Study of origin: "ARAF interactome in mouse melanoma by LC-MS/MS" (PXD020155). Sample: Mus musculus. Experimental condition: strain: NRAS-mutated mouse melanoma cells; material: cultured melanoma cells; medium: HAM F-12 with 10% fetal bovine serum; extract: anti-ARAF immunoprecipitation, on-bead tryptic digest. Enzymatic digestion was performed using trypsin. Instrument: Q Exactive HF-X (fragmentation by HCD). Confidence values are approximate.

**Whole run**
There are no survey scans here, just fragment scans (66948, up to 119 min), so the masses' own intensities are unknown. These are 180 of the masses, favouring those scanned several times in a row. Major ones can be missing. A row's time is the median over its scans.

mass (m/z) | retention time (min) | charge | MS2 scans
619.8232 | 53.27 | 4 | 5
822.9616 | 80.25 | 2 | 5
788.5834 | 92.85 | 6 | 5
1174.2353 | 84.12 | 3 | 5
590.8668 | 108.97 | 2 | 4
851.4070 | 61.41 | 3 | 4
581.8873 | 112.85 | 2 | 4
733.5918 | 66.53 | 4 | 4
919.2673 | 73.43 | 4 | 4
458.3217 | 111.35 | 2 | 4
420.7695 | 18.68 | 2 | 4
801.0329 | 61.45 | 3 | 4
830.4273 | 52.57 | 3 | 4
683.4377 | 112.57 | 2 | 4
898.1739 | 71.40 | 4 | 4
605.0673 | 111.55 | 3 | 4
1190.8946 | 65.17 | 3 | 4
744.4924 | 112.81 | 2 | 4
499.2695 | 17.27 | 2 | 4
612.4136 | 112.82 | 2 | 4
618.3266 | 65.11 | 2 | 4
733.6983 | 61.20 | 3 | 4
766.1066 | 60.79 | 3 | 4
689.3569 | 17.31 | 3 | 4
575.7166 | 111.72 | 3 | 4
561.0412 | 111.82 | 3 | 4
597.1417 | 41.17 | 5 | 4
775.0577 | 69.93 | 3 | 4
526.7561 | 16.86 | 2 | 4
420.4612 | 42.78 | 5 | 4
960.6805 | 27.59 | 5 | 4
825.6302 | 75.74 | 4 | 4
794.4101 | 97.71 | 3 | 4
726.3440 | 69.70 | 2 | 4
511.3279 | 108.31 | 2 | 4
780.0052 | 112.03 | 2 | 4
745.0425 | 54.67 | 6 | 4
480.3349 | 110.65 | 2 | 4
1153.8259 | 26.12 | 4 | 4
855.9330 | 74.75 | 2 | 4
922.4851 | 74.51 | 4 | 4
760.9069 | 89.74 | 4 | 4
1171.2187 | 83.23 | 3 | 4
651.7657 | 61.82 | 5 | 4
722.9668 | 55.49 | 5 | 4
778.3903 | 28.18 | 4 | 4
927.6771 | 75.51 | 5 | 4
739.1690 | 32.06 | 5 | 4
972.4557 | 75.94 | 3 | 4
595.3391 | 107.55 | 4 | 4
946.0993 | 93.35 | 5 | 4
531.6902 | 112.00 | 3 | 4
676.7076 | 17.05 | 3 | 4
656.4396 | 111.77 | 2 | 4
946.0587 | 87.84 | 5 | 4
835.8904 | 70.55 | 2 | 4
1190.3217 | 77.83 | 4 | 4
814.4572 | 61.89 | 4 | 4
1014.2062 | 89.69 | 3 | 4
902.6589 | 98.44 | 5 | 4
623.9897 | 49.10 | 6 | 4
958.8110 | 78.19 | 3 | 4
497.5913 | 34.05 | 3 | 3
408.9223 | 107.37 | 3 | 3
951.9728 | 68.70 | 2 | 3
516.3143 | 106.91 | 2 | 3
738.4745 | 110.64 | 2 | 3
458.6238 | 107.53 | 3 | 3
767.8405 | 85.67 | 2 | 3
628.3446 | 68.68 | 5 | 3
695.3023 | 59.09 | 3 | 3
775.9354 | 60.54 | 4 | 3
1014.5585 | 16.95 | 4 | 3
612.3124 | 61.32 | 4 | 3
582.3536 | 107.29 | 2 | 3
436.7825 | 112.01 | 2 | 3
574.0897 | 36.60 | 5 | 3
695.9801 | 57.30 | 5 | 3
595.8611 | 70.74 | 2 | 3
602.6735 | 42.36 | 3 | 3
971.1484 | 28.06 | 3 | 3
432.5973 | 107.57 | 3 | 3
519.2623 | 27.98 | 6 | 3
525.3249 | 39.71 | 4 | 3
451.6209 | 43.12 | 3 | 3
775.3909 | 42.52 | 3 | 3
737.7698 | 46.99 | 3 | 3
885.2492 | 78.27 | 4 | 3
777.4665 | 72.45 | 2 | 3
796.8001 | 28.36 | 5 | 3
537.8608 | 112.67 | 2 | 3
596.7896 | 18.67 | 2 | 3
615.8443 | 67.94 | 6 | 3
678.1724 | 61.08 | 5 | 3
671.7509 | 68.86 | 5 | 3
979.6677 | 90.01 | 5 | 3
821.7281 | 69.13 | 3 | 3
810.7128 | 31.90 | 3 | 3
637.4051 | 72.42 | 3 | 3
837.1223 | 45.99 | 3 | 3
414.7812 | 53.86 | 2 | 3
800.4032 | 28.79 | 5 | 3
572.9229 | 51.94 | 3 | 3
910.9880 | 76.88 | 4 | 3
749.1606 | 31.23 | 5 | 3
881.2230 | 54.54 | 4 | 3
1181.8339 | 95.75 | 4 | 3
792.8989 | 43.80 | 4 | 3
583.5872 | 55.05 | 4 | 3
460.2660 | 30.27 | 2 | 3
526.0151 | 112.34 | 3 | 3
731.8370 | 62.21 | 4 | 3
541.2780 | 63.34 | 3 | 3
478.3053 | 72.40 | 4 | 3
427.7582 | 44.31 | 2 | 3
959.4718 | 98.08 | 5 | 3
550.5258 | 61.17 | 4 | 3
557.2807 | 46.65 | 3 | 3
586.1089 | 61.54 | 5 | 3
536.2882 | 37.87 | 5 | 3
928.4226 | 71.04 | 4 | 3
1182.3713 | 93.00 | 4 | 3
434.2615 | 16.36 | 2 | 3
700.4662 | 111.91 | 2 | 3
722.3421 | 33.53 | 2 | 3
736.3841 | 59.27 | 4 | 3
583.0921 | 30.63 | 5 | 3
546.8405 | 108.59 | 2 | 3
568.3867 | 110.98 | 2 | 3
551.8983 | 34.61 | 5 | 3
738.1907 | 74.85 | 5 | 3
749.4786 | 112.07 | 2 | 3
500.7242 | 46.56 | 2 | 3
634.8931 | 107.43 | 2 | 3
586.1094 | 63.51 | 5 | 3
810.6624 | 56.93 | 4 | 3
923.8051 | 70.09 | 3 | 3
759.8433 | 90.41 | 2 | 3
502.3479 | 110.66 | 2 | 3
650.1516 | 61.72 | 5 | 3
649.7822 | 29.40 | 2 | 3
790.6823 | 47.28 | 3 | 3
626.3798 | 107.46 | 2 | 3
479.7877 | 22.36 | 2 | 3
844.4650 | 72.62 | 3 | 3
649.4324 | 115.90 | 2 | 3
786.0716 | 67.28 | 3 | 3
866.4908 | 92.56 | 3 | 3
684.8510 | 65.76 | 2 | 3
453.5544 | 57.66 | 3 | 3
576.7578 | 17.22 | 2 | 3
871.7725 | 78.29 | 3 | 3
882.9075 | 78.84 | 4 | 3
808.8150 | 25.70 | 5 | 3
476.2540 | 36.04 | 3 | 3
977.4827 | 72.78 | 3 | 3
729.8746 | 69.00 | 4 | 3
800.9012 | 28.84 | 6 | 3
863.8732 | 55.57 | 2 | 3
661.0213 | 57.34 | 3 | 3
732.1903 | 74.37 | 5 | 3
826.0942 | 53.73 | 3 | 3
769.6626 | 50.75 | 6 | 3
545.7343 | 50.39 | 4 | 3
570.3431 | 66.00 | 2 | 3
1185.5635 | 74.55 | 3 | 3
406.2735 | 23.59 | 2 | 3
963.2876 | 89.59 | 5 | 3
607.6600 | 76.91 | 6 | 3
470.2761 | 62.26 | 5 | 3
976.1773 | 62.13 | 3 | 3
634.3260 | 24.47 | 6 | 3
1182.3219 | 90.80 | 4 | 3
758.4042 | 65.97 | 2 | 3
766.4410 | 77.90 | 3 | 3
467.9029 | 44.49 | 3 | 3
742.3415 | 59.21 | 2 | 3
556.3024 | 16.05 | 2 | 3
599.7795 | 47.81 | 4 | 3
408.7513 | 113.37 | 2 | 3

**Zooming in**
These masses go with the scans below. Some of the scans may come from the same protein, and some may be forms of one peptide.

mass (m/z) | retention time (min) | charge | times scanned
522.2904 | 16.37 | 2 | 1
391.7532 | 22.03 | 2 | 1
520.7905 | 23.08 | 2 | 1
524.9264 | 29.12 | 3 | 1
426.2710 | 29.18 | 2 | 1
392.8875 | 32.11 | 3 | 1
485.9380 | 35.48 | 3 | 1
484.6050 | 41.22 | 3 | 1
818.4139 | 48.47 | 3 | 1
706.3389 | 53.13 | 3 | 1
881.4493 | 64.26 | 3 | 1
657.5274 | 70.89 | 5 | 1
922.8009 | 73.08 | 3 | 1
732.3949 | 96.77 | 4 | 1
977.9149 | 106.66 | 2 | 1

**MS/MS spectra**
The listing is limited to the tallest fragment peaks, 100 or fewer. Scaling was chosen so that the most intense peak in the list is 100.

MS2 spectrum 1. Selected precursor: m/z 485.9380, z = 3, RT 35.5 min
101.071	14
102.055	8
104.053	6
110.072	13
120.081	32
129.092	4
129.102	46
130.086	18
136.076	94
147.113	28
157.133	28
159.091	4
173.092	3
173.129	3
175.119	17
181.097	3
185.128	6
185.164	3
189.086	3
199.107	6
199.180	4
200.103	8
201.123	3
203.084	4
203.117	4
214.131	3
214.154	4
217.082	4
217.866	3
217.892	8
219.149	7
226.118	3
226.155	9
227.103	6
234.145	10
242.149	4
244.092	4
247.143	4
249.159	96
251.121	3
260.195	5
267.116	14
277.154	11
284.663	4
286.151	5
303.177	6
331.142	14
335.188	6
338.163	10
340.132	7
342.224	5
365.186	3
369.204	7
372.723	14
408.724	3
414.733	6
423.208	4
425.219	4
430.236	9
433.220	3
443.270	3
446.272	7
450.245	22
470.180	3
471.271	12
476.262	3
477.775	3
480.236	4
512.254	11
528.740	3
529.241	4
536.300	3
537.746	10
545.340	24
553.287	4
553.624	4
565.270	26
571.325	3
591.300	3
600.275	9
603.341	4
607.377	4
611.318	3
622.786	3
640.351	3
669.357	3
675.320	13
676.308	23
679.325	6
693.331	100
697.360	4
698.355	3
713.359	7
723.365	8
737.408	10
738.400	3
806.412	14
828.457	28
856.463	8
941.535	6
Peptide candidates:
#1 AIMAQLPQEQKAK, 90%
Identified fragments: 147.113 y1, 603.341 y5, 828.457 y7, 414.733 y7(2+), 941.535 y8, 471.271 y8(2+), 185.128 b2, 129.102 y1-H2O, 130.086 y1-NH3, 201.123 y2-NH3, 611.318 b6-NH3, 157.133 a2, 101.071 imm(Q), 102.055 imm(E), 104.053 imm(M)

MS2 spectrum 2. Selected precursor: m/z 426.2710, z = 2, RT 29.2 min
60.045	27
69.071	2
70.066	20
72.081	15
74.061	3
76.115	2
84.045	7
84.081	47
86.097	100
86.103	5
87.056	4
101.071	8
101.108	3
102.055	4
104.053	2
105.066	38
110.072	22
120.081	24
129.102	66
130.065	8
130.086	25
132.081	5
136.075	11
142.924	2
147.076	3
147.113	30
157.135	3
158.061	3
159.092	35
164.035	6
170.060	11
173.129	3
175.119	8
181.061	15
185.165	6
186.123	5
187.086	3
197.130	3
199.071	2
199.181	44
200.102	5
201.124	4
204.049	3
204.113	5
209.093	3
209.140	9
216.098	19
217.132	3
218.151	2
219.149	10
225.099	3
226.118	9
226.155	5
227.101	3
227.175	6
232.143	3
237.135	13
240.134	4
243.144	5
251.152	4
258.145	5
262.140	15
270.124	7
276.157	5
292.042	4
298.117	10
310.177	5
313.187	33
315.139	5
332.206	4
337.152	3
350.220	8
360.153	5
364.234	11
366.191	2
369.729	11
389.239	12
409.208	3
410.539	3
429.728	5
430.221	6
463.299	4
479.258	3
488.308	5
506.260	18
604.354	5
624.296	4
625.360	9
Peptide candidates:
#1 IIHVLEK, 99%
Identified fragments: 147.113 y1, 276.157 y2, 389.239 y3, 488.308 y4, 625.360 y5, 313.187 y5(2+), 369.729 y6(2+), 227.175 b2, 364.234 b3, 463.299 b4, 129.102 y1-H2O, 130.086 y1-NH3, 258.145 y2-H2O, 199.181 a2, 350.220 int(IHV), 479.258 int(HVLE), 72.081 imm(V), 84.045 imm(E-H2O), 84.081 imm(K-NH3), 86.097 imm(L/I), 101.108 imm(K), 102.055 imm(E), 110.072 imm(H)

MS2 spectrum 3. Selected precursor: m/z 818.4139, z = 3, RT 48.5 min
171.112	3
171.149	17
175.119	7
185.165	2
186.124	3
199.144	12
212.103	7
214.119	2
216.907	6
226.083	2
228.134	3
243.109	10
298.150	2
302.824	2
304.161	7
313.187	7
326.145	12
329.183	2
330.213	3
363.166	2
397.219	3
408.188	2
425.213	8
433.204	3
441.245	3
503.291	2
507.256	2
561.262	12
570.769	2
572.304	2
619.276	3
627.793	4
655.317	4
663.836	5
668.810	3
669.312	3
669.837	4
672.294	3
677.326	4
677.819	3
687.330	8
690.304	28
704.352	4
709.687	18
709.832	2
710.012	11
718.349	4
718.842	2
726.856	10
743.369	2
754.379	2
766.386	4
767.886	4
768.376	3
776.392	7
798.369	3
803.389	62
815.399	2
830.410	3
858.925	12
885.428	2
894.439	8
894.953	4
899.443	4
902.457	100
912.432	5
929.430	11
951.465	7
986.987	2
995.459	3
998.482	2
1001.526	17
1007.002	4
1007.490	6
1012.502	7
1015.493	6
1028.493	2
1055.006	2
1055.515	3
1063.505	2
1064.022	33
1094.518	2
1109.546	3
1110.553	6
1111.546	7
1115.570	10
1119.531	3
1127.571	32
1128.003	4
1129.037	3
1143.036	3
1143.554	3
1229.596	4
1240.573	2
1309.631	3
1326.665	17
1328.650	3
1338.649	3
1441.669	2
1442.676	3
Peptide candidates:
#1 VVNQGTGKDLDPNNVVIEQEER, 99%
Identified fragments: 175.119 y1, 304.161 y2, 433.204 y3, 561.262 y4, 690.304 y5, 803.389 y6, 902.457 y7, 1001.526 y8, 1115.570 y9, 1326.665 y11, 663.836 y11(2+), 1007.002 y18(2+), 199.144 b2, 313.187 b3, 441.245 b4, 1127.571 b11, 669.837 b13(2+), 726.856 b14(2+), 776.392 b15(2+), 672.294 y5-H2O, 885.428 y7-NH3, 1309.631 y11-NH3, 655.317 y11-NH3(2+), 998.482 y18-NH3(2+), 1119.531 y20-NH3(2+), 718.349 b14-NH3(2+), 171.149 a2, 186.124 int(GK), 212.103 int(PN), 214.119 int(VN), 243.109 int(NQ), 326.145 int(PNN), 425.213 int(PNNV)

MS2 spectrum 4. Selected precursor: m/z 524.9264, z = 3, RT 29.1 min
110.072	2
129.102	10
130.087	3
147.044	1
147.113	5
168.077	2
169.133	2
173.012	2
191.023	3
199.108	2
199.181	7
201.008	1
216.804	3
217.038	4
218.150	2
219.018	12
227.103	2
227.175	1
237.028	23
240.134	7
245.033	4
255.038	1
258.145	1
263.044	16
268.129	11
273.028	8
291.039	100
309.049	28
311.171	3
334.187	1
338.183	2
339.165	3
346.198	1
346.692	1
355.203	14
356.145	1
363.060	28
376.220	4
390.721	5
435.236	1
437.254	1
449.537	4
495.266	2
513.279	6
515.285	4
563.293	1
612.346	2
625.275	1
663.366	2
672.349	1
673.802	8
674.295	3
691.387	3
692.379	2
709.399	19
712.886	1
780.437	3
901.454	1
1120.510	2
Peptide candidates:
#1 LIPEEEEEKEEAK, 85%
Identified fragments: 147.113 y1, 218.150 y2, 1120.510 y9, 625.275 y10(2+), 673.802 y11(2+), 449.537 y11(3+), 227.175 b2, 129.102 y1-H2O, 130.087 y1-NH3, 199.181 a2

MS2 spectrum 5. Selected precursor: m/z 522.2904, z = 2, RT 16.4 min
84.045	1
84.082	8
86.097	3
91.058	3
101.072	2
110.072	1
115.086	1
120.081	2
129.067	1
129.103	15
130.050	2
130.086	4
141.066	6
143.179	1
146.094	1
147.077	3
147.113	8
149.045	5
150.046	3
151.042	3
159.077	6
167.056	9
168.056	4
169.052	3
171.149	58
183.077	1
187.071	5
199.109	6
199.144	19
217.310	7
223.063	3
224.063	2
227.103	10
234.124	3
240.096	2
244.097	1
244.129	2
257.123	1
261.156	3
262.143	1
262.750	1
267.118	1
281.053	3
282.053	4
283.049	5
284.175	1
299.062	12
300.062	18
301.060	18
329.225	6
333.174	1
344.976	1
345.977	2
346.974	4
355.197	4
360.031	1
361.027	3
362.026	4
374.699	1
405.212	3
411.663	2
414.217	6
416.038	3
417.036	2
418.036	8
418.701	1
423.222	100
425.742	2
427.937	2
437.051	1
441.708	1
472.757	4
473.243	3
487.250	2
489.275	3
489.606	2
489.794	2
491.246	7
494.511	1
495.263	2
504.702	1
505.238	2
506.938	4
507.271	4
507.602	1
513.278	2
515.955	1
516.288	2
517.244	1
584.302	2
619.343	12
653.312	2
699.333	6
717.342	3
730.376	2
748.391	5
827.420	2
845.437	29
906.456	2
Peptide candidates:
#1 VVPEKGTADK, 99%
Identified fragments: 147.113 y1, 262.143 y2, 333.174 y3, 491.246 y5, 619.343 y6, 748.391 y7, 374.699 y7(2+), 845.437 y8, 423.222 y8(2+), 472.757 y9(2+), 199.144 b2, 129.103 y1-H2O, 130.086 y1-NH3, 244.129 y2-H2O, 473.243 y5-H2O, 730.376 y7-H2O, 827.420 y8-H2O, 414.217 y8-H2O(2+), 171.149 a2, 141.066 int(GT-H2O), 159.077 int(GT), 187.071 int(AD), 199.109 int(PE-CO), 227.103 int(PE), 355.197 int(PEK), 584.302 int(PEKGTA), 84.045 imm(E-H2O), 84.082 imm(K-NH3)

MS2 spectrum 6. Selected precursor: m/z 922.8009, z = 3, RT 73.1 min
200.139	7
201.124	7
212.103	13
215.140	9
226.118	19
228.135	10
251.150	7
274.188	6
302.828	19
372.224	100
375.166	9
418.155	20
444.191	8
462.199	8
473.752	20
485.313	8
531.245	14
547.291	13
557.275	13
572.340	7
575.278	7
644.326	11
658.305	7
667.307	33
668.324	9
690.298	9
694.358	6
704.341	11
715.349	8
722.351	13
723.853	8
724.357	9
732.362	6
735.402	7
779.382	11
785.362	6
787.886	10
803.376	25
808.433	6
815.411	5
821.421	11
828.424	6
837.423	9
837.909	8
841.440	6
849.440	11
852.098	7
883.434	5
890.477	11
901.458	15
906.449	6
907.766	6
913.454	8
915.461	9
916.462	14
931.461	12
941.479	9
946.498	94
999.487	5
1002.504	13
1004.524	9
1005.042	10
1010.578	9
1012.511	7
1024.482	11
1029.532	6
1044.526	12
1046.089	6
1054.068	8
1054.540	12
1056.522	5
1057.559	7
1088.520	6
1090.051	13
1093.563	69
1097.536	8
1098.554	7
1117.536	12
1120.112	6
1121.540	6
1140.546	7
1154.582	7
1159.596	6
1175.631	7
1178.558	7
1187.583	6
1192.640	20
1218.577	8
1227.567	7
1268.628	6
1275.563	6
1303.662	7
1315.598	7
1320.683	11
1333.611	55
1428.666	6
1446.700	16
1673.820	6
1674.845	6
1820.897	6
Peptide candidates:
#1 SSNEILKETDTDIQVFPNYSIPQK, 99%
Identified fragments: 372.224 y3, 485.313 y4, 572.340 y5, 735.402 y6, 849.440 y7, 946.498 y8, 473.752 y8(2+), 1093.563 y9, 547.291 y9(2+), 1192.640 y10, 1320.683 y11, 418.155 b4, 531.245 b5, 644.326 b6, 901.458 b8, 1002.504 b9, 1117.536 b10, 1218.577 b11, 1333.611 b12, 667.307 b12(2+), 1446.700 b13, 723.853 b13(2+), 787.886 b14(2+), 1673.820 b15, 837.423 b15(2+), 1820.897 b16, 1175.631 y10-NH3, 1303.662 y11-NH3, 1315.598 b12-H2O, 658.305 b12-H2O(2+), 1428.666 b13-H2O, 715.349 b13-NH3(2+), 779.382 b14-NH3(2+), 828.424 b15-H2O(2+), 200.139 int(QV-CO), 201.124 int(SI), 212.103 int(PN), 226.118 int(PQ), 228.135 int(QV), 375.166 int(PNY), 462.199 int(PNYS), 575.278 int(PNYSI), 724.357 b13(2+)+i

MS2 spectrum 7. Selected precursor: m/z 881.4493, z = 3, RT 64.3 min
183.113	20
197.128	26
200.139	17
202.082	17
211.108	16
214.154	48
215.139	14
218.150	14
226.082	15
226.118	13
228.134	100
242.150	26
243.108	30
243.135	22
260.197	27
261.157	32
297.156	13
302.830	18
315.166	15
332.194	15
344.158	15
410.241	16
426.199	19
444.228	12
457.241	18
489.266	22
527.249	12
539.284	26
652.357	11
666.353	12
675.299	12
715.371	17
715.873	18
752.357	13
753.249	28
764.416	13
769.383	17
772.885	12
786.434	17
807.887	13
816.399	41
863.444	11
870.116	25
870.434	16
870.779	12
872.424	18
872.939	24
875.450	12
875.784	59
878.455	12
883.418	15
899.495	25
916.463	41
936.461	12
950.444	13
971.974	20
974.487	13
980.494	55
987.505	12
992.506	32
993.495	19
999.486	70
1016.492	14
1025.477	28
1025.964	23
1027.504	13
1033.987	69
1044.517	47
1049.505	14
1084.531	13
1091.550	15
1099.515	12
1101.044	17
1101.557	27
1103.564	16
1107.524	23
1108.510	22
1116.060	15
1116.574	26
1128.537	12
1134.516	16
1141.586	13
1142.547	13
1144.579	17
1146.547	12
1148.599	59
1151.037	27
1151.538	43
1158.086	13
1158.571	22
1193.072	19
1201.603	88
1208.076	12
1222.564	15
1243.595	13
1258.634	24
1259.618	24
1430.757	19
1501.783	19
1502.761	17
Peptide candidates: unknown

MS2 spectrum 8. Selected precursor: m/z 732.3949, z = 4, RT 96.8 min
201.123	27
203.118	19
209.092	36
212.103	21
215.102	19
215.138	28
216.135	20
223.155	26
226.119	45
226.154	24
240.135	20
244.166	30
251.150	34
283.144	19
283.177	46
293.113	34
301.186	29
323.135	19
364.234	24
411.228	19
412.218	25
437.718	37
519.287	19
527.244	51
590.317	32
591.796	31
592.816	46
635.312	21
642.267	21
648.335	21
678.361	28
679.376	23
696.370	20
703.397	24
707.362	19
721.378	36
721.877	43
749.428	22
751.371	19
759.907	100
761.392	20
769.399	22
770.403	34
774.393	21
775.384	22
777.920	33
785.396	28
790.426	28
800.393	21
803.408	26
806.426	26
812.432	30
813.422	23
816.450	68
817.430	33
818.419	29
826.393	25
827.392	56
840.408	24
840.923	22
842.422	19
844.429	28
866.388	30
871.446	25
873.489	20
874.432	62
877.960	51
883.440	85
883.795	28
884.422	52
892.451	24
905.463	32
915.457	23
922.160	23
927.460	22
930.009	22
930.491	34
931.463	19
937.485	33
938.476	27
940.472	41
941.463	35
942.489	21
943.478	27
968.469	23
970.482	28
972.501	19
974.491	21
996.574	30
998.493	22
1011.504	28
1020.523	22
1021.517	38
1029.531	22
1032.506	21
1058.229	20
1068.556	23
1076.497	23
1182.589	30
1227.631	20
Peptide candidates:
#1 VDAYHLQLQNLLYEVMHLQKEITK, 90%
Identified fragments: 996.574 y8, 678.361 y11(2+), 759.907 y12(2+), 816.450 y13(2+), 930.009 y15(2+), 215.102 b2, 827.392 b7, 940.472 b8, 1068.556 b9, 1182.589 b10, 591.796 b10(2+), 648.335 b11(2+), 770.403 b19(3+), 301.186 y5-NH3(2+), 696.370 b12-NH3(2+), 842.422 b14-NH3(2+)

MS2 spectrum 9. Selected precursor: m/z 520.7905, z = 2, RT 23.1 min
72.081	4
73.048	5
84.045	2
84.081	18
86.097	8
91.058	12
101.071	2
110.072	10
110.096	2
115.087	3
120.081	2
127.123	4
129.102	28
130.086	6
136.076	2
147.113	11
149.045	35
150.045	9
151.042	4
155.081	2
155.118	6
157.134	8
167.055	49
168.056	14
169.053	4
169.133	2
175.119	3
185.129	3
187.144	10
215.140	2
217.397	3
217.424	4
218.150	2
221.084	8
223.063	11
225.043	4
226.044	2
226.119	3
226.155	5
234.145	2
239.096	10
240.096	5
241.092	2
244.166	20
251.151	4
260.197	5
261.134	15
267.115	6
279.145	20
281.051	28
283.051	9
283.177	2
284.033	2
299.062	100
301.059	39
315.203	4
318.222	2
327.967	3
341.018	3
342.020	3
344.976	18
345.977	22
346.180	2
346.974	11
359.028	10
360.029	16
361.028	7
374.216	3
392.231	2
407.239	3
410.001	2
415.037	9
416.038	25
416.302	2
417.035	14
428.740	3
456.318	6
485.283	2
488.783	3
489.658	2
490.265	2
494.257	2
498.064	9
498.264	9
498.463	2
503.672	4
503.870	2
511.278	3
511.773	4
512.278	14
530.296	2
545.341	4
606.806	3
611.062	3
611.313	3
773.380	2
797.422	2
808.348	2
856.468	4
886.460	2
Peptide candidates:
#1 KGPEEKQPK, 80%
Identified fragments: 147.113 y1, 244.166 y2, 283.177 b3, 797.422 b7, 129.102 y1-H2O, 130.086 y1-NH3, 226.155 y2-H2O, 512.278 precursor-NH3(2+), 84.045 imm(E-H2O), 84.081 imm(K-NH3), 101.071 imm(Q)

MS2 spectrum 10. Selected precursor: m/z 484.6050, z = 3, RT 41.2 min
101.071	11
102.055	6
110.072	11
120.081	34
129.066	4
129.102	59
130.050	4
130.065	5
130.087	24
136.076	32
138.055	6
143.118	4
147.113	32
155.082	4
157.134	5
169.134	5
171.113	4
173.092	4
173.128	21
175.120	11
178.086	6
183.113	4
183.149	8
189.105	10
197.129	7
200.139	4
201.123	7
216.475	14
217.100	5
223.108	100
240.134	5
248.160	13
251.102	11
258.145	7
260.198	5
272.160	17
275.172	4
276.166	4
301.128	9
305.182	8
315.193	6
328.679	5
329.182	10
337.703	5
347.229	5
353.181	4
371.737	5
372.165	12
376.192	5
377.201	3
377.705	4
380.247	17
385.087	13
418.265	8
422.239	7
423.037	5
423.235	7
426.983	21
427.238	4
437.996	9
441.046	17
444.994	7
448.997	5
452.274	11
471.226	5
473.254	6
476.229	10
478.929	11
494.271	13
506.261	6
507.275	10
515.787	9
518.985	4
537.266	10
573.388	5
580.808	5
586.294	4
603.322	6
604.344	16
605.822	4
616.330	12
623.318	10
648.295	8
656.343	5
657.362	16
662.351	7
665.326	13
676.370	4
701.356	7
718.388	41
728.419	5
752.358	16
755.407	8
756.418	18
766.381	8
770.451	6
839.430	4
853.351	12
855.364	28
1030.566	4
Peptide candidates:
#1 KIREFIQDFQK, 99%
Identified fragments: 147.113 y1, 275.172 y2, 422.239 y3, 537.266 y4, 665.326 y5, 662.351 y10(2+), 337.703 b5(2+), 1030.566 b8, 515.787 b8(2+), 129.102 y1-H2O, 130.087 y1-NH3, 258.145 y2-NH3, 648.295 y5-NH3, 770.451 b6-NH3, 507.275 b8-NH3(2+), 580.808 b9-NH3(2+), 478.929 precursor-NH3(3+), 101.071 imm(Q), 102.055 imm(E), 120.081 imm(F)

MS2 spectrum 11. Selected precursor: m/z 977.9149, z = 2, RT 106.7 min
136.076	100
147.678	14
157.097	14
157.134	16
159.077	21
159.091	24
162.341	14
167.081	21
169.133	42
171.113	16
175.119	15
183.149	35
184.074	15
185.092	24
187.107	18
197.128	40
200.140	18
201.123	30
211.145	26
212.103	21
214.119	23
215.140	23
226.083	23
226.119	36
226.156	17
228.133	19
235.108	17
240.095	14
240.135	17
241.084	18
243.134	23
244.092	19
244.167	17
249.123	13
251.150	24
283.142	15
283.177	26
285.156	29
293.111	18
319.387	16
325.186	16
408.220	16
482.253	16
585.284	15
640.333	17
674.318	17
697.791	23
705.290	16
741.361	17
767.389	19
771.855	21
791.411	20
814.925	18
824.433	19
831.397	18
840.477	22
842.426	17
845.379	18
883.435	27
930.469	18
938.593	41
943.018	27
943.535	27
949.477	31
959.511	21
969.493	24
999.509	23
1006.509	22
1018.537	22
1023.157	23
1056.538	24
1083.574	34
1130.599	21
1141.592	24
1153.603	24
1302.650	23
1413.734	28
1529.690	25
Peptide candidates: unassigned

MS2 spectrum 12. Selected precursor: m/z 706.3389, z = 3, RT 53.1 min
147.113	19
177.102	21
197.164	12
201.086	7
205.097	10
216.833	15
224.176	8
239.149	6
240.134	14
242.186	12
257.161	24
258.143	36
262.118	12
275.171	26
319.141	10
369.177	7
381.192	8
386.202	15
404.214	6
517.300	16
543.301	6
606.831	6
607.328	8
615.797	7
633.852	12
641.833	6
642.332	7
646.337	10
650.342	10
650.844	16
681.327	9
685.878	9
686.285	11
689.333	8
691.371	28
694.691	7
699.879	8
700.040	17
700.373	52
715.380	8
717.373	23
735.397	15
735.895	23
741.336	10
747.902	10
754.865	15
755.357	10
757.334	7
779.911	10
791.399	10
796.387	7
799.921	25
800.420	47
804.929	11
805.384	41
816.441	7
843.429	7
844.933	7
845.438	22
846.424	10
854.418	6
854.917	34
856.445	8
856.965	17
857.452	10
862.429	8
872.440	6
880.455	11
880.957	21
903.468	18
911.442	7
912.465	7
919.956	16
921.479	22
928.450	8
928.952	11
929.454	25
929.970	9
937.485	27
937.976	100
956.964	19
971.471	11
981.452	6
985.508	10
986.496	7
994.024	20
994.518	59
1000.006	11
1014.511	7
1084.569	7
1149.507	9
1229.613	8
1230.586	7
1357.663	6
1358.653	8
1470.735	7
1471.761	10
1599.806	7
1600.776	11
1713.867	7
Peptide candidates:
#1 GFGFVTFENSADADRAREK, 90%
Identified fragments: 147.113 y1, 681.327 y12(2+), 754.865 y13(2+), 805.384 y14(2+), 854.917 y15(2+), 928.450 y16(2+), 956.964 y17(2+), 205.097 b2, 262.118 b3, 258.143 y2-H2O, 796.387 y14-H2O(2+), 981.452 b9-H2O, 177.102 a2, 928.952 y16(2+)+i

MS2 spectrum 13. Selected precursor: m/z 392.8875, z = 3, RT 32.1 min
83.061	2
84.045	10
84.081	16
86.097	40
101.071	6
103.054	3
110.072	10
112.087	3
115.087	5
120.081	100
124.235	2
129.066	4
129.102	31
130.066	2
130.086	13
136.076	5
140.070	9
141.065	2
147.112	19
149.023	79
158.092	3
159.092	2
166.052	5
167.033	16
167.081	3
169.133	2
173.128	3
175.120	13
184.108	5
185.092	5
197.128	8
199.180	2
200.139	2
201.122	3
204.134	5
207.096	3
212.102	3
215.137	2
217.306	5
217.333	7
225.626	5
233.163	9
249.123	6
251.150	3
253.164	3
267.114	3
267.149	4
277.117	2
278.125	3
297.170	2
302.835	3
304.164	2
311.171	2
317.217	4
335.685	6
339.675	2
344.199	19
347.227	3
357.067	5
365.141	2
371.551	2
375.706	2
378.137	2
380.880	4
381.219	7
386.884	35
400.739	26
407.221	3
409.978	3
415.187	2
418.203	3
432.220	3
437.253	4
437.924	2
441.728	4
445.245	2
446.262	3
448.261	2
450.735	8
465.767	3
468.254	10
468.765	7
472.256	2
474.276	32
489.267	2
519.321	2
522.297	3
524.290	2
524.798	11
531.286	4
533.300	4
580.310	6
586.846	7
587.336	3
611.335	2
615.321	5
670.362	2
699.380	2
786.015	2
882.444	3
Peptide candidates:
#1 QTFLRVQER, 99%
Identified fragments: 175.120 y1, 304.164 y2, 432.220 y3, 531.286 y4, 344.199 y5(2+), 400.739 y6(2+), 474.276 y7(2+), 524.798 y8(2+), 437.253 b7(2+), 158.092 y1-NH3, 415.187 y3-NH3, 670.362 y5-NH3, 335.685 y5-NH3(2+), 465.767 y7-NH3(2+), 212.102 b2-H2O, 472.256 b4-H2O, 101.071 a1, 386.884 precursor-H2O(3+), 249.123 int(TF), 84.045 imm(E-H2O), 86.097 imm(L/I), 112.087 imm(R-NH3), 120.081 imm(F)

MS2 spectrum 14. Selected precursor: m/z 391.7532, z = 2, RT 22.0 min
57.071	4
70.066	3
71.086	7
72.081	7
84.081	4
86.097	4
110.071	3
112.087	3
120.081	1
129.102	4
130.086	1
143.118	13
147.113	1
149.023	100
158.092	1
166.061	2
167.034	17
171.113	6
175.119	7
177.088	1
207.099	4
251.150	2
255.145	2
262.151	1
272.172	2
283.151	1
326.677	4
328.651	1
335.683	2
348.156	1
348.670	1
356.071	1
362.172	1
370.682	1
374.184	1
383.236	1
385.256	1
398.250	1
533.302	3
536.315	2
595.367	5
Peptide candidates:
#1 AVARIPR, 99%
Identified fragments: 175.119 y1, 272.172 y2, 385.256 y3, 171.113 b2, 398.250 b4, 158.092 y1-NH3, 255.145 y2-NH3, 595.367 y5-NH3, 143.118 a2, 383.236 precursor-NH3(2+), 70.066 imm(P), 72.081 imm(V), 86.097 imm(L/I), 112.087 imm(R-NH3)

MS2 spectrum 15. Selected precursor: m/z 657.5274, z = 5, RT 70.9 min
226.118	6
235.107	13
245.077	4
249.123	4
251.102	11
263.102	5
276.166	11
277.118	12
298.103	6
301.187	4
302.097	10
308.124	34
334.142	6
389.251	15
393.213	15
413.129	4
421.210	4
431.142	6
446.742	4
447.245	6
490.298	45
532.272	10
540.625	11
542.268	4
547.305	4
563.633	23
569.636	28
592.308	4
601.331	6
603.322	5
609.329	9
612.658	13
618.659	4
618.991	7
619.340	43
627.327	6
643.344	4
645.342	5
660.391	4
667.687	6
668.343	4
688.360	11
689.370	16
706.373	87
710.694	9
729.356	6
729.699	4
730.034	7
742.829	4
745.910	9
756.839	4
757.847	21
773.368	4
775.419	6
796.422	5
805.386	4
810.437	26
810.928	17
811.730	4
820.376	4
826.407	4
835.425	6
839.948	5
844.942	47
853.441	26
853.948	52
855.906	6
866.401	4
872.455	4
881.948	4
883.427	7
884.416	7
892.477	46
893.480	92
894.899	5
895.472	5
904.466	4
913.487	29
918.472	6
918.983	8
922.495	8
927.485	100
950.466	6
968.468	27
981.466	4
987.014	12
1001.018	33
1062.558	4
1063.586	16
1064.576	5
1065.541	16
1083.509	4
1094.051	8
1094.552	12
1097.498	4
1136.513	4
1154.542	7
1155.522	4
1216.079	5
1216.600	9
Peptide candidates:
#1 RALSSQHQARIEIESFFEGEDFSETLTR, 99%
Identified fragments: 276.166 y2, 389.251 y3, 490.298 y4, 619.340 y5, 706.373 y6, 853.441 y7, 968.468 y8, 1154.542 y10, 689.370 b12(2+), 745.910 b13(2+), 810.437 b14(2+), 540.625 b14(3+), 853.948 b15(2+), 569.636 b15(3+), 927.485 b16(2+), 618.659 b16(3+), 1001.018 b17(2+), 667.687 b17(3+), 1065.541 b18(2+), 710.694 b18(3+), 1094.051 b19(2+), 729.699 b19(3+), 1216.079 b21(2+), 601.331 y5-H2O, 688.360 y6-H2O, 835.425 y7-H2O, 950.466 y8-H2O, 1136.513 y10-H2O, 844.942 b15-H2O(2+), 918.472 b16-H2O(2+), 235.107 int(SF), 245.077 int(ED), 249.123 int(FE-CO), 263.102 int(DF), 277.118 int(FE), 302.097 int(GED), 334.142 int(FEG), 431.142 int(EGED), 618.991 b16(3+)+i, 730.034 b19(3+)+i, 1094.552 b19(2+)+i

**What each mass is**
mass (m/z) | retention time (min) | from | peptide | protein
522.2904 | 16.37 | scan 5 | VVPEKGTADK | Rpl4
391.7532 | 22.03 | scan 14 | AVARIPR | Rpl4
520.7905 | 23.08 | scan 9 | KGPEEKQPK (uncertain) | Psip1, if the peptide is right
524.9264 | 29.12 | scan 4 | LIPEEEEEKEEAK | Zcchc17
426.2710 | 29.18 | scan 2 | IIHVLEK | Bag4
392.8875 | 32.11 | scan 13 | QTFLRVQER | Vps72
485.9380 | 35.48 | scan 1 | AIMAQLPQEQKAK | Ctnna1
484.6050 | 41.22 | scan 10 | KIREFIQDFQK | Gapvd1
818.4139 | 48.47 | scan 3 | VVNQGTGKDLDPNNVVIEQEER | Zcchc17
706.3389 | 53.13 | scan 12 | GFGFVTFENSADADRAREK | Rbfox2 (or a close relative)
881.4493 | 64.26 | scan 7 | unknown | -
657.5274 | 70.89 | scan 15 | RALSSQHQARIEIESFFEGEDFSETLTR | Hspa5
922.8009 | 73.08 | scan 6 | SSNEILKETDTDIQVFPNYSIPQK | Trmt1l
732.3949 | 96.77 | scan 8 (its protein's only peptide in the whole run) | VDAYHLQLQNLLYEVMHLQKEITK | Thoc5 (rests on one peptide)
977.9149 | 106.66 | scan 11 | unknown | -

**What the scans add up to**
- Scans 3 and 4: 2 peptides of Zinc finger CCHC domain-containing protein 17 (Zcchc17, Q9ESX4). These scans cover residues 89-110 and 157-169 of its 241 residues.
- Scans 5 and 14: 2 peptides of Large ribosomal subunit protein uL4 (Rpl4, Q9D8E6). These scans cover residues 72-78 and 368-377 of its 419 residues.